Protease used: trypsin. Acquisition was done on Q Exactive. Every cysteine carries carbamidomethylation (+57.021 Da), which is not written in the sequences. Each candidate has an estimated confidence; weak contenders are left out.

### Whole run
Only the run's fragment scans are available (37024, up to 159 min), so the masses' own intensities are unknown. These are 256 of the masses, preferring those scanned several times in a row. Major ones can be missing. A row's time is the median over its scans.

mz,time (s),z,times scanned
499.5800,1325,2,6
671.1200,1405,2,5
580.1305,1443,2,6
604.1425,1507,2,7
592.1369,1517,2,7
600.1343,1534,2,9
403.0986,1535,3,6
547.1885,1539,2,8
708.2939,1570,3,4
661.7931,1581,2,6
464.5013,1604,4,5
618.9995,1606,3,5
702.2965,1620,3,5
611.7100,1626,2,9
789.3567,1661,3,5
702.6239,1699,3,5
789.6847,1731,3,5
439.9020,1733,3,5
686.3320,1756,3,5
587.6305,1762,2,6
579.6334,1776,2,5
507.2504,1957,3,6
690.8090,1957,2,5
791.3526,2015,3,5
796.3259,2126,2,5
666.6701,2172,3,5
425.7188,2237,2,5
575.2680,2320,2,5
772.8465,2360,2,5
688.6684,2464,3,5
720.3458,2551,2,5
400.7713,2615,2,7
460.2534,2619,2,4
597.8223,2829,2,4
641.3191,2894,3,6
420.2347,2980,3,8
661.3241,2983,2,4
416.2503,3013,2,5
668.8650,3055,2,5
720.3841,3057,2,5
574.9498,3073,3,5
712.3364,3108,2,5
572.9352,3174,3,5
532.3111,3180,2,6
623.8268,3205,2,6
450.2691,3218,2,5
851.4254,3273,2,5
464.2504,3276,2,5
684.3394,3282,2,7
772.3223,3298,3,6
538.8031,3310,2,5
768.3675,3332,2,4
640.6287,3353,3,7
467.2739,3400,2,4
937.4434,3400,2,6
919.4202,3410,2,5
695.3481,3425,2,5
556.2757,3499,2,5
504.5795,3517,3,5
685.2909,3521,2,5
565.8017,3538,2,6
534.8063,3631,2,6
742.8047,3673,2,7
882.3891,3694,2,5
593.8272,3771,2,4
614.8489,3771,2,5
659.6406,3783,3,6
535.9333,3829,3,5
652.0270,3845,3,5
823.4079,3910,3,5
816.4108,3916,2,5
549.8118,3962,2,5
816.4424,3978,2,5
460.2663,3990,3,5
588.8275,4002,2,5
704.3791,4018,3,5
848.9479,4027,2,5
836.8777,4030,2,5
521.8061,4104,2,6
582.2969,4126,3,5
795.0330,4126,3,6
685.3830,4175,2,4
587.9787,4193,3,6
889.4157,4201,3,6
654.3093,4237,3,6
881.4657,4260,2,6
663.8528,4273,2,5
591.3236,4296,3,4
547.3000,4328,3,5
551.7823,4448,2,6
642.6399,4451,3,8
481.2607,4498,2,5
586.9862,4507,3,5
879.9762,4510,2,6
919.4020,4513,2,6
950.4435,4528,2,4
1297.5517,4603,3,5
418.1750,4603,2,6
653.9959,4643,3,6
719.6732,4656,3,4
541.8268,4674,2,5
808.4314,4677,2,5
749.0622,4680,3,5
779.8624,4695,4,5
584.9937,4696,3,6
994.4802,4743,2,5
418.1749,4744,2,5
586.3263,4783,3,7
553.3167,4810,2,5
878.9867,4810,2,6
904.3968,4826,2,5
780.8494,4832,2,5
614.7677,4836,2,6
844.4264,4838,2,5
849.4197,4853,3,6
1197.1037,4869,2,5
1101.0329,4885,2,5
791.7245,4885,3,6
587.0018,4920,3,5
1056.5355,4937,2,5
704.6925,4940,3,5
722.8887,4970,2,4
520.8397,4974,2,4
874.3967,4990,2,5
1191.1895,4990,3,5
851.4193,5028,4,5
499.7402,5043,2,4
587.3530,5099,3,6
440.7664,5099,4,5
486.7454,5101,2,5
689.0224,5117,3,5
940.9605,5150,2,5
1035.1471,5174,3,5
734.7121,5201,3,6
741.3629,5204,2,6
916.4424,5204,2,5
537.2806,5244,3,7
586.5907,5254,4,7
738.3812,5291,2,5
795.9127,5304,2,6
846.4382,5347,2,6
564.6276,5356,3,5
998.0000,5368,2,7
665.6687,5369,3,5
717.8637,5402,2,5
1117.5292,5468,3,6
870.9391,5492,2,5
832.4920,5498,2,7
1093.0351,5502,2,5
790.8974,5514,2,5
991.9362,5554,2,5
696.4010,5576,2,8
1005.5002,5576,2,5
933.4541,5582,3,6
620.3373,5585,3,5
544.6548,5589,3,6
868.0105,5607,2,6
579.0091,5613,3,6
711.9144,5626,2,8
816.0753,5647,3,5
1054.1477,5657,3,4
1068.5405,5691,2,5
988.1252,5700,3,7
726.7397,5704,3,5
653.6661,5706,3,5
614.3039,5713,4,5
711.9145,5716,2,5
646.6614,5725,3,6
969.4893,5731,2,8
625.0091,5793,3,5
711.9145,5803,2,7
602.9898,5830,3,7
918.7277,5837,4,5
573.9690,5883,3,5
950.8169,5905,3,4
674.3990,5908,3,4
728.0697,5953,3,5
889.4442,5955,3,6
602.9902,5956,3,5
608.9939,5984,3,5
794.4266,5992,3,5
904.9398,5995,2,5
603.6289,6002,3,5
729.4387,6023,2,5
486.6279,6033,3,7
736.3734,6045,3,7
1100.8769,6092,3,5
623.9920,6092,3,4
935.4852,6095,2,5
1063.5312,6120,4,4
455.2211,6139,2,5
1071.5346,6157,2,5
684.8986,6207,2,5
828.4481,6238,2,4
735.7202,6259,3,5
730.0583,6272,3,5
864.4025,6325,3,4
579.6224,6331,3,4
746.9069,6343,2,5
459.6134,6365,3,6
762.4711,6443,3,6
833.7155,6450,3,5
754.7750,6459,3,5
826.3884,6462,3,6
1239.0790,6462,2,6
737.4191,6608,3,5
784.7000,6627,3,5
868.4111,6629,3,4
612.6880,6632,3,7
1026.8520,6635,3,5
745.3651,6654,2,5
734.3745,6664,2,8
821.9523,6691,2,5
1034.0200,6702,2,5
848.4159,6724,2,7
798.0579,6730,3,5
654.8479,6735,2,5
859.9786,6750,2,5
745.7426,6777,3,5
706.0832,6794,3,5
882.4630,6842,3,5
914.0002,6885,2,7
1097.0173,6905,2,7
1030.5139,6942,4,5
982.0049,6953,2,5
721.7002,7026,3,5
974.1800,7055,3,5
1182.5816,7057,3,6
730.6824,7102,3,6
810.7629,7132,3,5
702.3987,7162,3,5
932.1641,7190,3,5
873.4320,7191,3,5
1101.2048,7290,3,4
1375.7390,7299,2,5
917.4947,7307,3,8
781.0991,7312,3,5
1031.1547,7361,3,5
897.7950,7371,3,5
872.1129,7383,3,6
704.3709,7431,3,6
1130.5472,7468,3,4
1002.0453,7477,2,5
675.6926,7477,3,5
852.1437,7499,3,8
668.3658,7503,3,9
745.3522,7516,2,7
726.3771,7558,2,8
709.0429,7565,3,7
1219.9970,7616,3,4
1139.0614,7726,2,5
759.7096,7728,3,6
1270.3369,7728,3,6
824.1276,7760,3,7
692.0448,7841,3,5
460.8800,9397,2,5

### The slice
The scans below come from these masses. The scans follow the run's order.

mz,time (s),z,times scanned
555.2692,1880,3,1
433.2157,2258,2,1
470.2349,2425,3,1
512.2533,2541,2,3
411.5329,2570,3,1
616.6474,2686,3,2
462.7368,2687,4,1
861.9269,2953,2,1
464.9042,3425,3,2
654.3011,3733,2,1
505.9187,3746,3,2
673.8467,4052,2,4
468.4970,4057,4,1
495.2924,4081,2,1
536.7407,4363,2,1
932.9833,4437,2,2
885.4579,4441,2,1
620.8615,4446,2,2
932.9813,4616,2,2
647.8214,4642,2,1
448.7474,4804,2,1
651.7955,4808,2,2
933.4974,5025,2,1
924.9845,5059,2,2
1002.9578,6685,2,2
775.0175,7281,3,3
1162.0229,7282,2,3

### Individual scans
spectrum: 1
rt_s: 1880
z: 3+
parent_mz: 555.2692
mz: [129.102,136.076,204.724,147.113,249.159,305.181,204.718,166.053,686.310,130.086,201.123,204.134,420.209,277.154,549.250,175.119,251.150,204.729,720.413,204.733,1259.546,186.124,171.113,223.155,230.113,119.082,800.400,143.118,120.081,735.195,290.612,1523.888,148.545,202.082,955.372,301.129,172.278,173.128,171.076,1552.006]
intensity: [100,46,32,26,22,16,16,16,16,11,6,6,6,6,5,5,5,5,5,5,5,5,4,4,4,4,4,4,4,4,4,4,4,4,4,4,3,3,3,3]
Top candidate: KYLSNDGSLHEDTGK
Confidence: 99%
Explained peaks: 129.102 is y1-H2O; 130.086 is y1-NH3; 136.076 is Y immonium; 147.113 is y1; 186.124 is y2-H2O; 204.134 is y2; 305.181 is y3; 420.209 is y4; 549.250 is y5; 686.310 is y6; 1259.546 is y12

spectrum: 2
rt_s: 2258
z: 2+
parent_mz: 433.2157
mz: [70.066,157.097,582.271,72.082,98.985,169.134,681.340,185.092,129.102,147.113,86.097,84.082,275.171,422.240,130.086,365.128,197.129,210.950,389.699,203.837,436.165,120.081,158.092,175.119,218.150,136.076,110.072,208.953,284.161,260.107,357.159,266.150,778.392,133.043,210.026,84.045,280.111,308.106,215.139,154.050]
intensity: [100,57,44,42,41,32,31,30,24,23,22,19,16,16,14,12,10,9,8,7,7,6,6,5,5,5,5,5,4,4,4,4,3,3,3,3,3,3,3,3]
Top candidate: SPVCFGAK
Confidence: 99%
Explained peaks: 70.066 is P immonium; 72.082 is V immonium; 84.082 is K-NH3 immonium; 120.081 is F immonium; 129.102 is y1-H2O; 130.086 is y1-NH3; 133.043 is C(cam) immonium; 147.113 is y1; 157.097 is a2; 169.134 is internal PV-CO; 185.092 is b2; 197.129 is internal PV; 218.150 is y2; 260.107 is internal VC; 266.150 is b3-H2O; 275.171 is y3; 280.111 is internal CF-CO; 284.161 is b3; 308.106 is internal CF; 357.159 is internal PVC; 365.128 is internal CFG; 389.699 is y7++; 422.240 is y4; 436.165 is internal CFGA; 582.271 is y5; 681.340 is y6; 778.392 is y7

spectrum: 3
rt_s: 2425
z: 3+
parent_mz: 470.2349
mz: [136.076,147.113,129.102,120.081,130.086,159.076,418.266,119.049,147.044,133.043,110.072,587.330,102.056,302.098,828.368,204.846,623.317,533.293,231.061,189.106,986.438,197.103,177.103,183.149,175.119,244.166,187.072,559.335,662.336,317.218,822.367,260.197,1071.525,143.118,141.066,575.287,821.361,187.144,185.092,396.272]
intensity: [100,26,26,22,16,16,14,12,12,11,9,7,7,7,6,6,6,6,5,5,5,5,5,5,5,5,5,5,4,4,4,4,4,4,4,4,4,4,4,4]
Top candidate: YGRPLCEDTGIK
Confidence: 99%
Explained peaks: 102.056 is E immonium; 129.102 is y1-H2O; 130.086 is y1-NH3; 133.043 is C(cam) immonium; 136.076 is Y immonium; 141.066 is internal TG-H2O; 147.113 is y1; 159.076 is internal TG; 260.197 is y2; 317.218 is y3; 418.266 is y4; 533.293 is y5; 559.335 is a5; 587.330 is b5; 623.317 is y11++; 662.336 is y6; 822.367 is y7

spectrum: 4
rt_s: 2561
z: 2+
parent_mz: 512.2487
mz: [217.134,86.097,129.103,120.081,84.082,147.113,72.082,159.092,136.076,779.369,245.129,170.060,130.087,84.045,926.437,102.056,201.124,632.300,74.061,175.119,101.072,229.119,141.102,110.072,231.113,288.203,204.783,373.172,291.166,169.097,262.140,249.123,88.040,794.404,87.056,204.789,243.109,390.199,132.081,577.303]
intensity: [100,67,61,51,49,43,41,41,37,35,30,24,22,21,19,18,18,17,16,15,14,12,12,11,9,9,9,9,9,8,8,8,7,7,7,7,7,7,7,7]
Top candidate: PFFNQQDK
Confidence: 99%
Explained peaks: 84.045 is Q-NH3 immonium; 84.082 is K-NH3 immonium; 87.056 is N immonium; 88.040 is D immonium; 101.072 is Q immonium; 120.081 is F immonium; 129.103 is y1-H2O; 130.087 is y1-NH3; 147.113 is y1; 217.134 is a2; 245.129 is b2; 262.140 is y2; 373.172 is y3-NH3; 390.199 is y3; 632.300 is y5; 779.369 is y6; 926.437 is y7

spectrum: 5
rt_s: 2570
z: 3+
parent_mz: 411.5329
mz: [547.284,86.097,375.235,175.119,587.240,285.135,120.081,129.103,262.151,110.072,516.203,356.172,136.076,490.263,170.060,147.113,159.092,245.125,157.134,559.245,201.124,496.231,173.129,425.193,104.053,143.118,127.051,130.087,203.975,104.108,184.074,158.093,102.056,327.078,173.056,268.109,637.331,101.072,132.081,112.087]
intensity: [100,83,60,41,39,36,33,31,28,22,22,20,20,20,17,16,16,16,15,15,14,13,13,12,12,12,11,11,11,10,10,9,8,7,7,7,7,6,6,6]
Top candidate: FHACAVGDLSR
Confidence: 99%
Explained peaks: 86.097 is L/I immonium; 110.072 is H immonium; 112.087 is R-NH3 immonium; 120.081 is F immonium; 158.093 is y1-NH3; 173.056 is internal GD; 173.129 is internal LS-CO; 175.119 is y1; 201.124 is internal LS; 245.125 is y2-NH3; 262.151 is y2; 285.135 is b2; 356.172 is b3; 375.235 is y3; 490.263 is y4; 516.203 is b4; 547.284 is y5; 559.245 is a5; 587.240 is b5

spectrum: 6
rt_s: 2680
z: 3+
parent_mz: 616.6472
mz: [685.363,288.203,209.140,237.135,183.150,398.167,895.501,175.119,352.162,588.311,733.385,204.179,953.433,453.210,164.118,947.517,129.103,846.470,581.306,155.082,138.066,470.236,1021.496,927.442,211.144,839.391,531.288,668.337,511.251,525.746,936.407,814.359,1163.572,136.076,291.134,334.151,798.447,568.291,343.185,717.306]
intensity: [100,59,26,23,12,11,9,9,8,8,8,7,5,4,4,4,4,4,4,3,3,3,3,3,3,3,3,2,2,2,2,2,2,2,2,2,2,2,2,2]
Top candidate: HVDTKEENPLPGAGDIR
Confidence: 99%
Explained peaks: 155.082 is internal PG; 175.119 is y1; 183.150 is internal PL-CO; 209.140 is a2; 211.144 is internal PL; 237.135 is b2; 288.203 is y2; 334.151 is b3-H2O; 343.185 is y7++; 352.162 is b3; 398.167 is internal PGAGD; 453.210 is b4; 511.251 is internal PGAGDI; 525.746 is b9++; 531.288 is y5; 581.306 is b5; 588.311 is y6; 668.337 is y7-NH3; 685.363 is y7; 798.447 is y8; 839.391 is b7; 895.501 is y9; 936.407 is b8-NH3; 953.433 is b8; 1163.572 is b10

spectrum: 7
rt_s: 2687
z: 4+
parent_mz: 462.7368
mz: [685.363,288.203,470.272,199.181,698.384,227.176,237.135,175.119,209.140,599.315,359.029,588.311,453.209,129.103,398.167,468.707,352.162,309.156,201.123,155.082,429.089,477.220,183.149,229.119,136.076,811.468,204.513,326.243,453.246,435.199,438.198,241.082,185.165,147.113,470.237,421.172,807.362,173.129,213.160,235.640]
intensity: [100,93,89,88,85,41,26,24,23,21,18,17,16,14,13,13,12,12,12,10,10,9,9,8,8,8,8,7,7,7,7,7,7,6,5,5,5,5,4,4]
The same neutral mass as scan 6, at another charge and at about the same time. The peaks in common include that scan's b2, b3, b4, y1, y2, y6 and y7.
Top candidate: HVDTKEENPLPGAGDIR
Confidence: 99%
Explained peaks: 175.119 is y1; 209.140 is a2; 237.135 is b2; 288.203 is y2; 352.162 is b3; 398.167 is internal PGAGD; 435.199 is b4-H2O; 453.209 is b4; 468.707 is b8-NH3++; 477.220 is b8++; 588.311 is y6; 685.363 is y7

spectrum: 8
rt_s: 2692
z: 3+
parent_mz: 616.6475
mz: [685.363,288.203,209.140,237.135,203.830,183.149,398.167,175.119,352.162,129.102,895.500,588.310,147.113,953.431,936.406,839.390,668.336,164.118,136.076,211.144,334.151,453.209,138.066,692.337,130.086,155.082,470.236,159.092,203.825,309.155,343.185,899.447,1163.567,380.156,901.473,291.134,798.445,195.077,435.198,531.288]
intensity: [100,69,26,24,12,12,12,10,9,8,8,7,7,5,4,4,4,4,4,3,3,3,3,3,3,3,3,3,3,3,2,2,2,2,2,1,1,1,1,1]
The same precursor as scan 6 and at about the same time. Shared peaks include that scan's y1, y2, y5, y6, y7, y7++, y8 and y9.
Top candidate: HVDTKEENPLPGAGDIR
Confidence: 99%
Explained peaks: 155.082 is internal PG; 175.119 is y1; 183.149 is internal PL-CO; 209.140 is a2; 211.144 is internal PL; 237.135 is b2; 288.203 is y2; 334.151 is b3-H2O; 343.185 is y7++; 352.162 is b3; 398.167 is internal PGAGD; 435.198 is b4-H2O; 453.209 is b4; 531.288 is y5; 588.310 is y6; 668.336 is y7-NH3; 685.363 is y7; 692.337 is b6-H2O; 798.445 is y8; 839.390 is b7; 895.500 is y9; 936.406 is b8-NH3; 953.431 is b8; 1163.567 is b10

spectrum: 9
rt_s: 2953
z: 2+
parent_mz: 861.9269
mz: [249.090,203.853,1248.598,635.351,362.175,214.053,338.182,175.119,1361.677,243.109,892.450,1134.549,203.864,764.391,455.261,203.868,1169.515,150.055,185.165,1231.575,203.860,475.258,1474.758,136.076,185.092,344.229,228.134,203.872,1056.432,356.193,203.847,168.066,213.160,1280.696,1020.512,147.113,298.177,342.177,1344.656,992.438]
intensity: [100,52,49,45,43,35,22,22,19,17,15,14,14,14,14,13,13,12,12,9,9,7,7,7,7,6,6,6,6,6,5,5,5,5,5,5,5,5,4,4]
Top candidate: TM(+15.99)IINNQQEPTVYR
Confidence: 99%
Explained peaks: 136.076 is Y immonium; 175.119 is y1; 185.092 is b2-CH4SO; 228.134 is internal IN; 243.109 is internal NQ; 249.090 is b2; 298.177 is b3-CH4SO; 338.182 is y2; 342.177 is internal INN; 362.175 is b3; 455.261 is internal IINN; 475.258 is b4; 635.351 is y5; 764.391 is y6; 892.450 is y7; 1020.512 is y8; 1134.549 is y9; 1231.575 is y10-NH3; 1248.598 is y10; 1344.656 is y11-NH3; 1361.677 is y11; 1474.758 is y12

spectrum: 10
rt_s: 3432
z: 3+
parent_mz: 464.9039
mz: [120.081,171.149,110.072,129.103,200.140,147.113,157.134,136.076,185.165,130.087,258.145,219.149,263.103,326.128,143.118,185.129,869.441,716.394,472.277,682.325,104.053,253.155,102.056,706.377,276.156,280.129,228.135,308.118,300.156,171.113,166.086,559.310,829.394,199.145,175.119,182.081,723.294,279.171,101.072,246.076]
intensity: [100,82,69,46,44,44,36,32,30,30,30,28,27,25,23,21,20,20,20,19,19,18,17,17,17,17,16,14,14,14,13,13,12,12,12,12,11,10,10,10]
Top candidate: VVGMHYFSPVEK
Confidence: 99%
Explained peaks: 102.056 is E immonium; 104.053 is M immonium; 110.072 is H immonium; 120.081 is F immonium; 129.103 is y1-H2O; 130.087 is y1-NH3; 136.076 is Y immonium; 147.113 is y1; 171.149 is a2; 199.145 is b2; 258.145 is y2-H2O; 276.156 is y2; 326.128 is internal GMH; 472.277 is y4; 559.310 is y5; 706.377 is y6; 869.441 is y7

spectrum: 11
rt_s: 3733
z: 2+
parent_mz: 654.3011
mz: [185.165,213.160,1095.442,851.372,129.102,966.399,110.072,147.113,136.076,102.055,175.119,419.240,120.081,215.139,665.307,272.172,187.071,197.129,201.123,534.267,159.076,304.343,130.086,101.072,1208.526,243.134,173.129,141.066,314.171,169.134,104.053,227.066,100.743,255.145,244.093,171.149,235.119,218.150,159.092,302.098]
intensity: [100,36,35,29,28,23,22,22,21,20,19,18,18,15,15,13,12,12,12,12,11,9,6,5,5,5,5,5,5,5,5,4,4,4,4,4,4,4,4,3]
Top candidate: VLEDGEMDFPR
Confidence: 99%
Explained peaks: 102.055 is E immonium; 104.053 is M immonium; 120.081 is F immonium; 159.076 is internal GE-CO; 175.119 is y1; 185.165 is a2; 187.071 is internal GE; 213.160 is b2; 215.139 is internal LE-CO; 243.134 is internal LE; 255.145 is y2-NH3; 272.172 is y2; 302.098 is internal EDG; 419.240 is y3; 534.267 is y4; 665.307 is y5; 851.372 is y7; 966.399 is y8; 1095.442 is y9; 1208.526 is y10

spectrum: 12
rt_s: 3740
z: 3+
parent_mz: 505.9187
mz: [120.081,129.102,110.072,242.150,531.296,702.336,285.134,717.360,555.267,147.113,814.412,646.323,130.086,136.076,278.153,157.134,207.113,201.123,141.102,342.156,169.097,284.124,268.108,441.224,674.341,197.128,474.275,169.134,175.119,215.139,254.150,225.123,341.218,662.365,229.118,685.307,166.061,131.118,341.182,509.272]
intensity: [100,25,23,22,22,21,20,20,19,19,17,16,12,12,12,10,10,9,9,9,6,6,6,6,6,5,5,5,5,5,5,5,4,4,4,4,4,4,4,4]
Top candidate: FHGVNFPADGPVMK
Confidence: 99%
Explained peaks: 110.072 is H immonium; 120.081 is F immonium; 129.102 is y1-H2O; 130.086 is y1-NH3; 141.102 is internal PA-CO; 147.113 is y1; 169.097 is internal PA; 169.134 is internal PV-CO; 197.128 is internal PV; 254.150 is internal GPV; 278.153 is y2; 284.124 is internal PAD; 285.134 is b2; 342.156 is b3; 441.224 is b4; 474.275 is y4; 531.296 is y5; 555.267 is b5; 646.323 is y6; 674.341 is a6; 685.307 is b6-NH3; 702.336 is b6; 717.360 is y7; 814.412 is y8

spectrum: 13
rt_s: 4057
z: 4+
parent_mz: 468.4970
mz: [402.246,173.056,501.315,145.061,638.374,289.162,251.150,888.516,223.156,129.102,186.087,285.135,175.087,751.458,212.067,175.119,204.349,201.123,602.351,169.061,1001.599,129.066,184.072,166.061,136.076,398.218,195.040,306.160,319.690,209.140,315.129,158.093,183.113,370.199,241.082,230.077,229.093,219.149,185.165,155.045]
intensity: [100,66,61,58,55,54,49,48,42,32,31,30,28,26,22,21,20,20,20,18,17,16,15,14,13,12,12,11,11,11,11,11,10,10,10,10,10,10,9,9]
Top candidate: DGGQEVFHIHIHVLGGR
Confidence: 99%
Explained peaks: 145.061 is a2; 155.045 is b2-H2O; 158.093 is y1-NH3; 173.056 is b2; 175.119 is y1; 186.087 is internal GQ; 212.067 is b3-H2O; 223.156 is internal HI-CO; 230.077 is b3; 251.150 is internal HI; 285.135 is internal FH; 289.162 is y3; 315.129 is internal GQE; 319.690 is y6++; 398.218 is internal FHI; 402.246 is y4; 501.315 is y5; 638.374 is y6; 751.458 is y7; 888.516 is y8; 1001.599 is y9

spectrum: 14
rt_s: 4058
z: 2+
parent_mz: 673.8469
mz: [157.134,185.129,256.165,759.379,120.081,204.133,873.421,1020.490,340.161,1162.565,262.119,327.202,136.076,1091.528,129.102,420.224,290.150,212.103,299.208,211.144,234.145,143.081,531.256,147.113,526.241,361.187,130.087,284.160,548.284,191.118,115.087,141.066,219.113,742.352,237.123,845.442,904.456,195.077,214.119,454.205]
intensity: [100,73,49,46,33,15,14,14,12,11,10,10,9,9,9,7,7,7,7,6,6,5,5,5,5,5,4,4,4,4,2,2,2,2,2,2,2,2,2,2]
Top candidate: AIAAFNPNQWSK
Confidence: 99%
Explained peaks: 115.087 is internal AA-CO; 120.081 is F immonium; 129.102 is y1-H2O; 130.087 is y1-NH3; 143.081 is internal AA; 147.113 is y1; 157.134 is a2; 185.129 is b2; 191.118 is internal AF-CO; 212.103 is internal NP; 219.113 is internal AF; 234.145 is y2; 256.165 is b3; 262.119 is internal FN; 290.150 is internal AAF; 299.208 is a4; 327.202 is b4; 340.161 is internal PNQ; 420.224 is y3; 454.205 is internal NPNQ; 526.241 is internal PNQW; 531.256 is y4-NH3; 548.284 is y4; 742.352 is y6-NH3; 759.379 is y6; 873.421 is y7; 1020.490 is y8; 1091.528 is y9; 1162.565 is y10

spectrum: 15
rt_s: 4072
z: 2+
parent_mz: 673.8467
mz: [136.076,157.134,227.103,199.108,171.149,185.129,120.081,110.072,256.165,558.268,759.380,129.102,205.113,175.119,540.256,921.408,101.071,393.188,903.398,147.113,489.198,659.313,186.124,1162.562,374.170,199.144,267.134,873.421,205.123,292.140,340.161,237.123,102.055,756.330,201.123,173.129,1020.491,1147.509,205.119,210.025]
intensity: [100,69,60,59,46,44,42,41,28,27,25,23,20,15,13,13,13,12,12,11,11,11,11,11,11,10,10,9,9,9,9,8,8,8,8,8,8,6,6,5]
Same precursor as scan 14 and at about the same time. The peaks in common include scan 14's b2, b3, y1, y6, y7, y8 and y10.
Top candidate: AIAAFNPNQWSK
Confidence: 99%
Explained peaks: 101.071 is Q immonium; 120.081 is F immonium; 129.102 is y1-H2O; 147.113 is y1; 157.134 is a2; 185.129 is b2; 256.165 is b3; 340.161 is internal PNQ; 759.380 is y6; 873.421 is y7; 1020.491 is y8; 1162.562 is y10

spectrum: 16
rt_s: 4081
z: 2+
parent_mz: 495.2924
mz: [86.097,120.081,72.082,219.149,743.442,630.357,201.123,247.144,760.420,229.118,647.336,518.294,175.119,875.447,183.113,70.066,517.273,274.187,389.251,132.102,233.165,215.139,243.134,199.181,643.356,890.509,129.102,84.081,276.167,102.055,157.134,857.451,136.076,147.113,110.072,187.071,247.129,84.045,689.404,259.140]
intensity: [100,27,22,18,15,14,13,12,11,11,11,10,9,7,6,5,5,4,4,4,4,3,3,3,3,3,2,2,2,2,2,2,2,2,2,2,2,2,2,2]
Top candidate: VFILNEVR
Confidence: 99%
Explained peaks: 72.082 is V immonium; 84.045 is E-H2O immonium; 86.097 is L/I immonium; 102.055 is E immonium; 120.081 is F immonium; 175.119 is y1; 201.123 is internal EV-CO; 219.149 is a2; 229.118 is internal EV; 247.144 is b2; 259.140 is y4++; 274.187 is y2; 517.273 is y4; 630.357 is y5; 743.442 is y6; 890.509 is y7

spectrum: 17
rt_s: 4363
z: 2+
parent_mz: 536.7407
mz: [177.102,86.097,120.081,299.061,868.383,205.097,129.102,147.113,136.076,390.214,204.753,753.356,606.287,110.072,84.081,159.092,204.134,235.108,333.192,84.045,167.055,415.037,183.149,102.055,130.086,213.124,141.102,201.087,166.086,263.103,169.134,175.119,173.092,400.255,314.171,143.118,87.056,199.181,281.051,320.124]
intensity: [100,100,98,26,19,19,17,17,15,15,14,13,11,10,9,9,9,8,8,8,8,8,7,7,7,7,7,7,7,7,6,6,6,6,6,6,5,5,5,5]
Top candidate: GFDFSEGWK
Confidence: 99%
Explained peaks: 84.045 is E-H2O immonium; 84.081 is K-NH3 immonium; 102.055 is E immonium; 120.081 is F immonium; 129.102 is y1-H2O; 130.086 is y1-NH3; 147.113 is y1; 159.092 is W immonium; 177.102 is a2; 205.097 is b2; 235.108 is internal FS; 263.103 is internal FD; 320.124 is b3; 333.192 is y2; 390.214 is y3; 606.287 is y5; 753.356 is y6; 868.383 is y7

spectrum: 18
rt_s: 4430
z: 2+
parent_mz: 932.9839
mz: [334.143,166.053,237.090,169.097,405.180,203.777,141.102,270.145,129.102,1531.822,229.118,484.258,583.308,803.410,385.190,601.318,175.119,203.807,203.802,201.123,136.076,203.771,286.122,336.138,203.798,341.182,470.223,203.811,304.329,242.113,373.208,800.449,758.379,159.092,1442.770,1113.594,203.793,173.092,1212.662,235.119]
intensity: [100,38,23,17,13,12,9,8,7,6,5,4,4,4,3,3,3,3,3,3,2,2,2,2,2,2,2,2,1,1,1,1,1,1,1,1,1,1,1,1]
Top candidate: VETGTLKPGMVVTFAPAM(+15.99)
Confidence: 85%
Explained peaks: 141.102 is internal AP-CO; 166.053 is y1; 169.097 is internal AP; 173.092 is y2-CH4SO; 201.123 is a2; 229.118 is b2; 237.090 is y2; 270.145 is y3-CH4SO; 286.122 is internal PGM; 334.143 is y3; 341.182 is y4-CH4SO; 373.208 is internal TGTL; 385.190 is internal PGMV; 405.180 is y4; 470.223 is b5-H2O; 484.258 is internal PGMVV; 583.308 is b6-H2O; 601.318 is b6; 1113.594 is b11; 1212.662 is b12; 1442.770 is b14-H2O; 1531.822 is b15

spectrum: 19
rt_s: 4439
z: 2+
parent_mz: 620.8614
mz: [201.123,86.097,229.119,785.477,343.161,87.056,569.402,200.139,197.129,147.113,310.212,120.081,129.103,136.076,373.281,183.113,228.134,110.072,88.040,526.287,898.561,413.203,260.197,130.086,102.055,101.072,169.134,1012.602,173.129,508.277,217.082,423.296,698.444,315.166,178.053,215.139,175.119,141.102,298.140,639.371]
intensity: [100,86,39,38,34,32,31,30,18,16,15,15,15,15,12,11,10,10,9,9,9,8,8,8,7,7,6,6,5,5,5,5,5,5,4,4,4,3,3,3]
Top candidate: DLNISEPVLIK
Confidence: 99%
Explained peaks: 86.097 is L/I immonium; 87.056 is N immonium; 88.040 is a1; 102.055 is E immonium; 129.103 is y1-H2O; 130.086 is y1-NH3; 147.113 is y1; 169.134 is internal PV-CO; 197.129 is internal PV; 200.139 is internal LN-CO; 201.123 is a2; 217.082 is internal SE; 228.134 is internal LN; 229.119 is b2; 260.197 is y2; 310.212 is internal PVL; 315.166 is a3; 343.161 is b3; 373.281 is y3; 413.203 is internal SEPV; 423.296 is internal PVLI; 569.402 is y5; 698.444 is y6; 785.477 is y7; 898.561 is y8; 1012.602 is y9

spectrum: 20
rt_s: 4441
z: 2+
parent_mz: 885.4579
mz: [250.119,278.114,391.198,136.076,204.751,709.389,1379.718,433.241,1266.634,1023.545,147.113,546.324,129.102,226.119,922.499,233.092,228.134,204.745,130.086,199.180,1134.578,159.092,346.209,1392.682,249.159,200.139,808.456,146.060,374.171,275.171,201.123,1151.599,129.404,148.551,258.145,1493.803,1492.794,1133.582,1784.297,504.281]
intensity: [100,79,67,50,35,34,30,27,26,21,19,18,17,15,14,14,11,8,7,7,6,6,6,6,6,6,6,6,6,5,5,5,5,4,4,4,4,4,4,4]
Top candidate: NYILDQTNVYLSAQK
Confidence: 99%
Explained peaks: 129.102 is y1-H2O; 130.086 is y1-NH3; 136.076 is Y immonium; 147.113 is y1; 201.123 is internal LS; 250.119 is a2; 258.145 is y2-NH3; 275.171 is y2; 278.114 is b2; 346.209 is y3; 374.171 is b3-NH3; 391.198 is b3; 433.241 is y4; 504.281 is b4; 546.324 is y5; 709.389 is y6; 808.456 is y7; 922.499 is y8; 1023.545 is y9; 1134.578 is y10-NH3; 1151.599 is y10; 1266.634 is y11; 1379.718 is y12; 1492.794 is y13; 1493.803 is y13 13C

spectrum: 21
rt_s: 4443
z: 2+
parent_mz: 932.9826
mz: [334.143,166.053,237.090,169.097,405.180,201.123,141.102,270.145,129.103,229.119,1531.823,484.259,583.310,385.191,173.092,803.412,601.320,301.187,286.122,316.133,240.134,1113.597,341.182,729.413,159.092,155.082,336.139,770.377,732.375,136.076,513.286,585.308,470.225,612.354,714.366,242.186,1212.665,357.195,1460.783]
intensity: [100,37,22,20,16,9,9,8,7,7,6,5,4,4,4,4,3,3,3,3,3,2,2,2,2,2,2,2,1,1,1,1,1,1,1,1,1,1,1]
The same precursor as scan 18 and at about the same time. Recurring here: scan 18's b6, b11, b12, b15, y1, y2, y3 and y4.
Top candidate: VETGTLKPGMVVTFAPAM(+15.99)
Confidence: 98%
Explained peaks: 141.102 is internal AP-CO; 155.082 is internal PG; 166.053 is y1; 169.097 is internal AP; 173.092 is y2-CH4SO; 201.123 is a2; 229.119 is b2; 237.090 is y2; 240.134 is internal APA; 242.186 is internal LK; 270.145 is y3-CH4SO; 286.122 is internal PGM; 316.133 is y3-H2O; 334.143 is y3; 341.182 is y4-CH4SO; 385.191 is internal PGMV; 405.180 is y4; 470.225 is b5-H2O; 484.259 is internal PGMVV; 583.310 is b6-H2O; 585.308 is internal PGMVVT; 601.320 is b6; 729.413 is b7; 1113.597 is b11; 1212.665 is b12; 1460.783 is b14; 1531.823 is b15

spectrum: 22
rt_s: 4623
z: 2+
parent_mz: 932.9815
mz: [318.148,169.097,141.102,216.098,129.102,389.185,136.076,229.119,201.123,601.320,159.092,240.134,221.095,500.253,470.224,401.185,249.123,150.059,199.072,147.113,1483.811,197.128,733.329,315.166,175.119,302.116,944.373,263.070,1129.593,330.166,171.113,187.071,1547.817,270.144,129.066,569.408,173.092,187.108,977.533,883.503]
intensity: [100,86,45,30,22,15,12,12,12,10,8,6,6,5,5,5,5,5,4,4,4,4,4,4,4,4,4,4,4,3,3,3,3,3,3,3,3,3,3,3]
Top candidate: VETGTLKPGM(+15.99)VVTFAPAM
Confidence: 70%
Other candidates: VETGTLKP(+15.99)GMVVTFAPAM (30%)
These differ only in where the modification sits.
Explained peaks, taking the likeliest candidate: 150.059 is y1; 201.123 is a2; 221.095 is y2; 229.119 is b2; 240.134 is internal APA; 302.116 is internal PGM(+15.99); 318.148 is y3; 330.166 is b3; 389.185 is y4; 401.185 is internal PGM(+15.99)V; 470.224 is b5-H2O; 500.253 is internal PGM(+15.99)VV; 601.320 is b6; 1129.593 is b11; 1483.811 is b15-CH4SO; 1547.817 is b15

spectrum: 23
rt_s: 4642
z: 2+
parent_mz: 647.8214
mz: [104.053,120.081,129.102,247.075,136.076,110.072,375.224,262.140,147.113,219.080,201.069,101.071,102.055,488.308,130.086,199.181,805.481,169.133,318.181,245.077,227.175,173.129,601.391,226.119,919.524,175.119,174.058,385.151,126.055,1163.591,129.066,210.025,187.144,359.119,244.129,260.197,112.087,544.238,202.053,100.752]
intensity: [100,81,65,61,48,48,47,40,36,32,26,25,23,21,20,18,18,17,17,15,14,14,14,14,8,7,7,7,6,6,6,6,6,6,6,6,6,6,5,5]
Top candidate: MDENGFLILDK
Confidence: 99%
Explained peaks: 102.055 is E immonium; 104.053 is M immonium; 120.081 is F immonium; 129.102 is y1-H2O; 130.086 is y1-NH3; 147.113 is y1; 199.181 is internal LI-CO; 219.080 is a2; 227.175 is internal LI; 244.129 is y2-H2O; 245.077 is internal DE; 247.075 is b2; 262.140 is y2; 318.181 is internal GFL; 359.119 is internal DEN; 375.224 is y3; 488.308 is y4; 601.391 is y5; 805.481 is y7; 919.524 is y8; 1163.591 is y10

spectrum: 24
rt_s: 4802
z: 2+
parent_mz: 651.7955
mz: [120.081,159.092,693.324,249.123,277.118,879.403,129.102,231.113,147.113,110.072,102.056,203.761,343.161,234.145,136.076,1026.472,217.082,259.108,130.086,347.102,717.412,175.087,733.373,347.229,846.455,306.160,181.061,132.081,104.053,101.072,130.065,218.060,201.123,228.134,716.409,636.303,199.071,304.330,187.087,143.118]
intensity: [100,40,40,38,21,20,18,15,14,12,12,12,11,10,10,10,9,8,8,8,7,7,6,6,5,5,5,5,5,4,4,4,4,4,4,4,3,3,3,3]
Top candidate: EFFWGCELSK
Confidence: 99%
Explained peaks: 102.056 is a1; 120.081 is F immonium; 129.102 is y1-H2O; 130.086 is y1-NH3; 147.113 is y1; 159.092 is W immonium; 201.123 is internal LS; 218.060 is internal GC; 234.145 is y2; 249.123 is a2; 259.108 is b2-H2O; 277.118 is b2; 347.102 is internal GCE; 347.229 is y3; 636.303 is y5; 693.324 is y6; 879.403 is y7; 1026.472 is y8

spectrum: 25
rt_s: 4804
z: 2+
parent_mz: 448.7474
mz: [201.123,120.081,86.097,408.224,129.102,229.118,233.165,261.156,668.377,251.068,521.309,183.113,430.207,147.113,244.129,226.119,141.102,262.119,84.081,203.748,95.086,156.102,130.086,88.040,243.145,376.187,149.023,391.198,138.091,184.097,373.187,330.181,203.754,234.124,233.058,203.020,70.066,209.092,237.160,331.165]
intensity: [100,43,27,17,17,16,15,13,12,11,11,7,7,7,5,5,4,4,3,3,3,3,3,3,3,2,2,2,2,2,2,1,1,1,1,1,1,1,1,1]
Top candidate: DLFLFNK
Confidence: 99%
Explained peaks: 84.081 is K-NH3 immonium; 86.097 is L/I immonium; 88.040 is a1; 120.081 is F immonium; 129.102 is y1-H2O; 130.086 is y1-NH3; 147.113 is y1; 201.123 is a2; 229.118 is b2; 234.124 is internal FN-CO; 243.145 is y2-H2O; 244.129 is y2-NH3; 261.156 is y2; 262.119 is internal FN; 376.187 is b3; 391.198 is y3-NH3; 408.224 is y3; 521.309 is y4; 668.377 is y5

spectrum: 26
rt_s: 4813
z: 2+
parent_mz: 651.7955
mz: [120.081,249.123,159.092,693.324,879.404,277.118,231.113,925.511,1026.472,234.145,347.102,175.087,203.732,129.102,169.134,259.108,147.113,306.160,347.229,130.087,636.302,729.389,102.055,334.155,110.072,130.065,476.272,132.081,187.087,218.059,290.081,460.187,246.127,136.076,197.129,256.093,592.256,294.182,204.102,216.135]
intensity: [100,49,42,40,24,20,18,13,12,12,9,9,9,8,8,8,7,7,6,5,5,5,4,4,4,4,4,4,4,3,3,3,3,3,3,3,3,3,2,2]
Same precursor as scan 24 and at about the same time. The peaks in common include that scan's b2, y1, y2, y3, y5, y6, y7 and y8.
Top candidate: EFFWGCELSK
Confidence: 99%
Explained peaks: 102.055 is a1; 120.081 is F immonium; 129.102 is y1-H2O; 130.087 is y1-NH3; 147.113 is y1; 159.092 is W immonium; 216.135 is y2-H2O; 218.059 is internal GC; 234.145 is y2; 249.123 is a2; 259.108 is b2-H2O; 277.118 is b2; 290.081 is internal CE; 306.160 is internal FW-CO; 334.155 is internal FW; 347.102 is internal GCE; 347.229 is y3; 460.187 is internal GCEL; 476.272 is y4; 592.256 is b4-H2O; 636.302 is y5; 693.324 is y6; 879.404 is y7; 1026.472 is y8

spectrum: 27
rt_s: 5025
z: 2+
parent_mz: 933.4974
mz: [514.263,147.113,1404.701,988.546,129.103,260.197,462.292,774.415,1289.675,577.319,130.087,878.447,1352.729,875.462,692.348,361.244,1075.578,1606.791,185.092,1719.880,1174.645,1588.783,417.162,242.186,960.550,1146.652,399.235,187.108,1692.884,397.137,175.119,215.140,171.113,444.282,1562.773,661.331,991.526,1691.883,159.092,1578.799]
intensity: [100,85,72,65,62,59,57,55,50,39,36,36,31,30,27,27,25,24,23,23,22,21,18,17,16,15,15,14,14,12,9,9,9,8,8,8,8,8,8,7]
Top candidate: (+42.01)-SRLDELSAYLVESTLK
Confidence: 90%
Explained peaks: 129.103 is y1-H2O; 130.087 is y1-NH3; 147.113 is y1; 215.140 is internal TL; 242.186 is y2-H2O; 260.197 is y2; 361.244 is y3; 399.235 is b3; 514.263 is b4; 577.319 is y5; 1289.675 is b11; 1352.729 is y12; 1578.799 is a14; 1588.783 is b14-H2O; 1606.791 is b14; 1691.883 is a15; 1692.884 is a15 13C; 1719.880 is b15

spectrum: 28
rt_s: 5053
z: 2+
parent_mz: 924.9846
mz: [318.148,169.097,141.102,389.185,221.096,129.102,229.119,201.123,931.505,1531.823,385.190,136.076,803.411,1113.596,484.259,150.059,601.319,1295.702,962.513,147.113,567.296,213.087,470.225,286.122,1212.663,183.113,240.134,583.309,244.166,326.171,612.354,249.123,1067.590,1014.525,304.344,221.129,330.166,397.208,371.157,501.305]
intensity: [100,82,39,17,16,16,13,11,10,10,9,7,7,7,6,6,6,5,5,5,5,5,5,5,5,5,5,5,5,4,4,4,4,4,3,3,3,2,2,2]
Relative to scan 21, the neutral mass is about 16.00 Da lighter. Shared peaks include scan 21's b2, b6, b11, b12 and b15. Shifted by that mass: scan 21's y1 to 150.059, y2 to 221.096, y3 to 318.148, y4 to 389.185.
Top candidate: VETGTLKPGMVVTFAPAM
Confidence: 99%
Explained peaks: 141.102 is internal AP-CO; 150.059 is y1; 169.097 is internal AP; 201.123 is a2; 221.096 is y2; 221.129 is internal TF-CO; 229.119 is b2; 240.134 is internal APA; 249.123 is internal TF; 286.122 is internal PGM; 318.148 is y3; 330.166 is b3; 385.190 is internal PGMV; 389.185 is y4; 470.225 is b5-H2O; 484.259 is internal PGMVV; 583.309 is b6-H2O; 601.319 is b6; 1014.525 is b10; 1113.596 is b11; 1212.663 is b12; 1295.702 is b13-H2O; 1531.823 is b15

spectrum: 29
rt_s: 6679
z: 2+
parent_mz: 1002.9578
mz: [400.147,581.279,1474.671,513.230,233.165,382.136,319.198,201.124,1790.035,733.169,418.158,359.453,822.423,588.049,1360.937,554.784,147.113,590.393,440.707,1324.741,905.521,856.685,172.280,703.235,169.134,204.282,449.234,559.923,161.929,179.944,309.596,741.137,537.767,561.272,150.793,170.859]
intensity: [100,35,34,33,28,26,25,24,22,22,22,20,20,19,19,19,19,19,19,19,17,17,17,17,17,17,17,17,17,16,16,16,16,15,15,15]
Top candidate: DGSGTIDFNEFLQMMTAK
Confidence: 90%
Explained peaks: 147.113 is y1; 201.124 is y2-NH3; 319.198 is y3; 400.147 is b5-H2O; 418.158 is b5; 513.230 is b6-H2O; 581.279 is y5; 822.423 is y7; 1474.671 is y12

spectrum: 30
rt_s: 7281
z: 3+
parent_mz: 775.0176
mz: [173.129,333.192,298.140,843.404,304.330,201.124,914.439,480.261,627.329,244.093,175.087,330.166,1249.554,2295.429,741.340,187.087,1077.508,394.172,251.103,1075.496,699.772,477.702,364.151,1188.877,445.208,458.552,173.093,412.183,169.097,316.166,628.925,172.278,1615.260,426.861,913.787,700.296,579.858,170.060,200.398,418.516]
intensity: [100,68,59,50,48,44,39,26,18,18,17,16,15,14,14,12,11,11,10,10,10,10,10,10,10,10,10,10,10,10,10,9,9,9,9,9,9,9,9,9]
Top candidate: SIENPAEFWGDYASEFFWK
Confidence: 99%
Explained peaks: 169.097 is internal PA; 173.129 is a2; 201.124 is b2; 244.093 is internal EN; 298.140 is internal PAE; 316.166 is y2-NH3; 330.166 is b3; 333.192 is y2; 364.151 is internal SEF; 412.183 is internal ENPA; 445.208 is internal PAEF; 480.261 is y3; 627.329 is y4; 741.340 is b7; 843.404 is y6; 914.439 is y7; 1077.508 is y8; 1249.554 is y10

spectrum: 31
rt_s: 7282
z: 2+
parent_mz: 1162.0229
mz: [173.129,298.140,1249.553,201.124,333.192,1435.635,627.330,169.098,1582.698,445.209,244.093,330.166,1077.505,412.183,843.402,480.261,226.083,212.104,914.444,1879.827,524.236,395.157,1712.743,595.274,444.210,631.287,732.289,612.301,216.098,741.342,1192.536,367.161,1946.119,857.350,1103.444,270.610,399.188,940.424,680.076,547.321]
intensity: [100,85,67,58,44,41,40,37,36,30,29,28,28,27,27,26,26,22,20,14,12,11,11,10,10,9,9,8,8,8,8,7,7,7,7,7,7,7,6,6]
The same neutral mass as scan 30, in a different charge state and at about the same time. Recurring here: scan 30's b7, y2, y3, y4, y6, y7, y8 and y10.
Top candidate: SIENPAEFWGDYASEFFWK
Confidence: 99%
Explained peaks: 169.098 is internal PA; 173.129 is a2; 201.124 is b2; 212.104 is internal NP; 216.098 is internal EN-CO; 226.083 is internal EN-H2O; 244.093 is internal EN; 298.140 is internal PAE; 330.166 is b3; 333.192 is y2; 412.183 is internal ENPA; 444.210 is b4; 445.209 is internal PAEF; 480.261 is y3; 524.236 is b5-NH3; 595.274 is b6-NH3; 612.301 is b6; 627.330 is y4; 631.287 is internal PAEFW; 741.342 is b7; 843.402 is y6; 914.444 is y7; 940.424 is y15++; 1077.505 is y8; 1192.536 is y9; 1249.553 is y10; 1435.635 is y11; 1582.698 is y12; 1879.827 is y15

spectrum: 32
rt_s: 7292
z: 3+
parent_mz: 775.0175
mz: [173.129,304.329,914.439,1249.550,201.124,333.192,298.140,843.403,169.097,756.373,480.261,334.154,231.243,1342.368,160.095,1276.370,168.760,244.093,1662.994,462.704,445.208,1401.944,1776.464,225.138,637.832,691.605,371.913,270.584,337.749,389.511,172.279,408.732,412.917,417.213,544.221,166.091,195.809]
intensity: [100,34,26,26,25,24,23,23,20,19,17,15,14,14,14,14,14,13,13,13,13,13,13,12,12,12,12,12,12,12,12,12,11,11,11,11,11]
The same precursor as scan 30 and at about the same time. The peaks in common include scan 30's b2, y2, y3, y6, y7 and y10.
Top candidate: SIENPAEFWGDYASEFFWK
Confidence: 90%
Explained peaks: 173.129 is a2; 201.124 is b2; 298.140 is internal PAE; 333.192 is y2; 445.208 is internal PAEF; 480.261 is y3; 756.373 is y5; 843.403 is y6; 914.439 is y7; 1249.550 is y10

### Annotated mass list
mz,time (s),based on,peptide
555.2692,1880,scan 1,KYLSNDGSLHEDTGK
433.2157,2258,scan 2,SPVCFGAK
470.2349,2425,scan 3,YGRPLCEDTGIK
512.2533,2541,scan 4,PFFNQQDK
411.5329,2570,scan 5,FHACAVGDLSR
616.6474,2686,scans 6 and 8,HVDTKEENPLPGAGDIR
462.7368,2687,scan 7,HVDTKEENPLPGAGDIR
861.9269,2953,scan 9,TM(+15.99)IINNQQEPTVYR
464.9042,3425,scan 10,VVGMHYFSPVEK
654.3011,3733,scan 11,VLEDGEMDFPR
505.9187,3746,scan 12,FHGVNFPADGPVMK
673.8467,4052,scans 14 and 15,AIAAFNPNQWSK
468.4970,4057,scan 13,DGGQEVFHIHIHVLGGR
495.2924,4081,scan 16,VFILNEVR
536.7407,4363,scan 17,GFDFSEGWK
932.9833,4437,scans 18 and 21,VETGTLKPGMVVTFAPAM(+15.99)
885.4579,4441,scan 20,NYILDQTNVYLSAQK
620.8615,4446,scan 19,DLNISEPVLIK
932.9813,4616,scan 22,VETGTLKPGM(+15.99)VVTFAPAM (site uncertain)
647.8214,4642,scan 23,MDENGFLILDK
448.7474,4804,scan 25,DLFLFNK
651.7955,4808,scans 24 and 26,EFFWGCELSK
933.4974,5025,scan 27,(+42.01)-SRLDELSAYLVESTLK
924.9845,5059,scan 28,VETGTLKPGMVVTFAPAM
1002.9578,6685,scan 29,DGSGTIDFNEFLQMMTAK
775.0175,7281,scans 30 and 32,SIENPAEFWGDYASEFFWK
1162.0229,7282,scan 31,SIENPAEFWGDYASEFFWK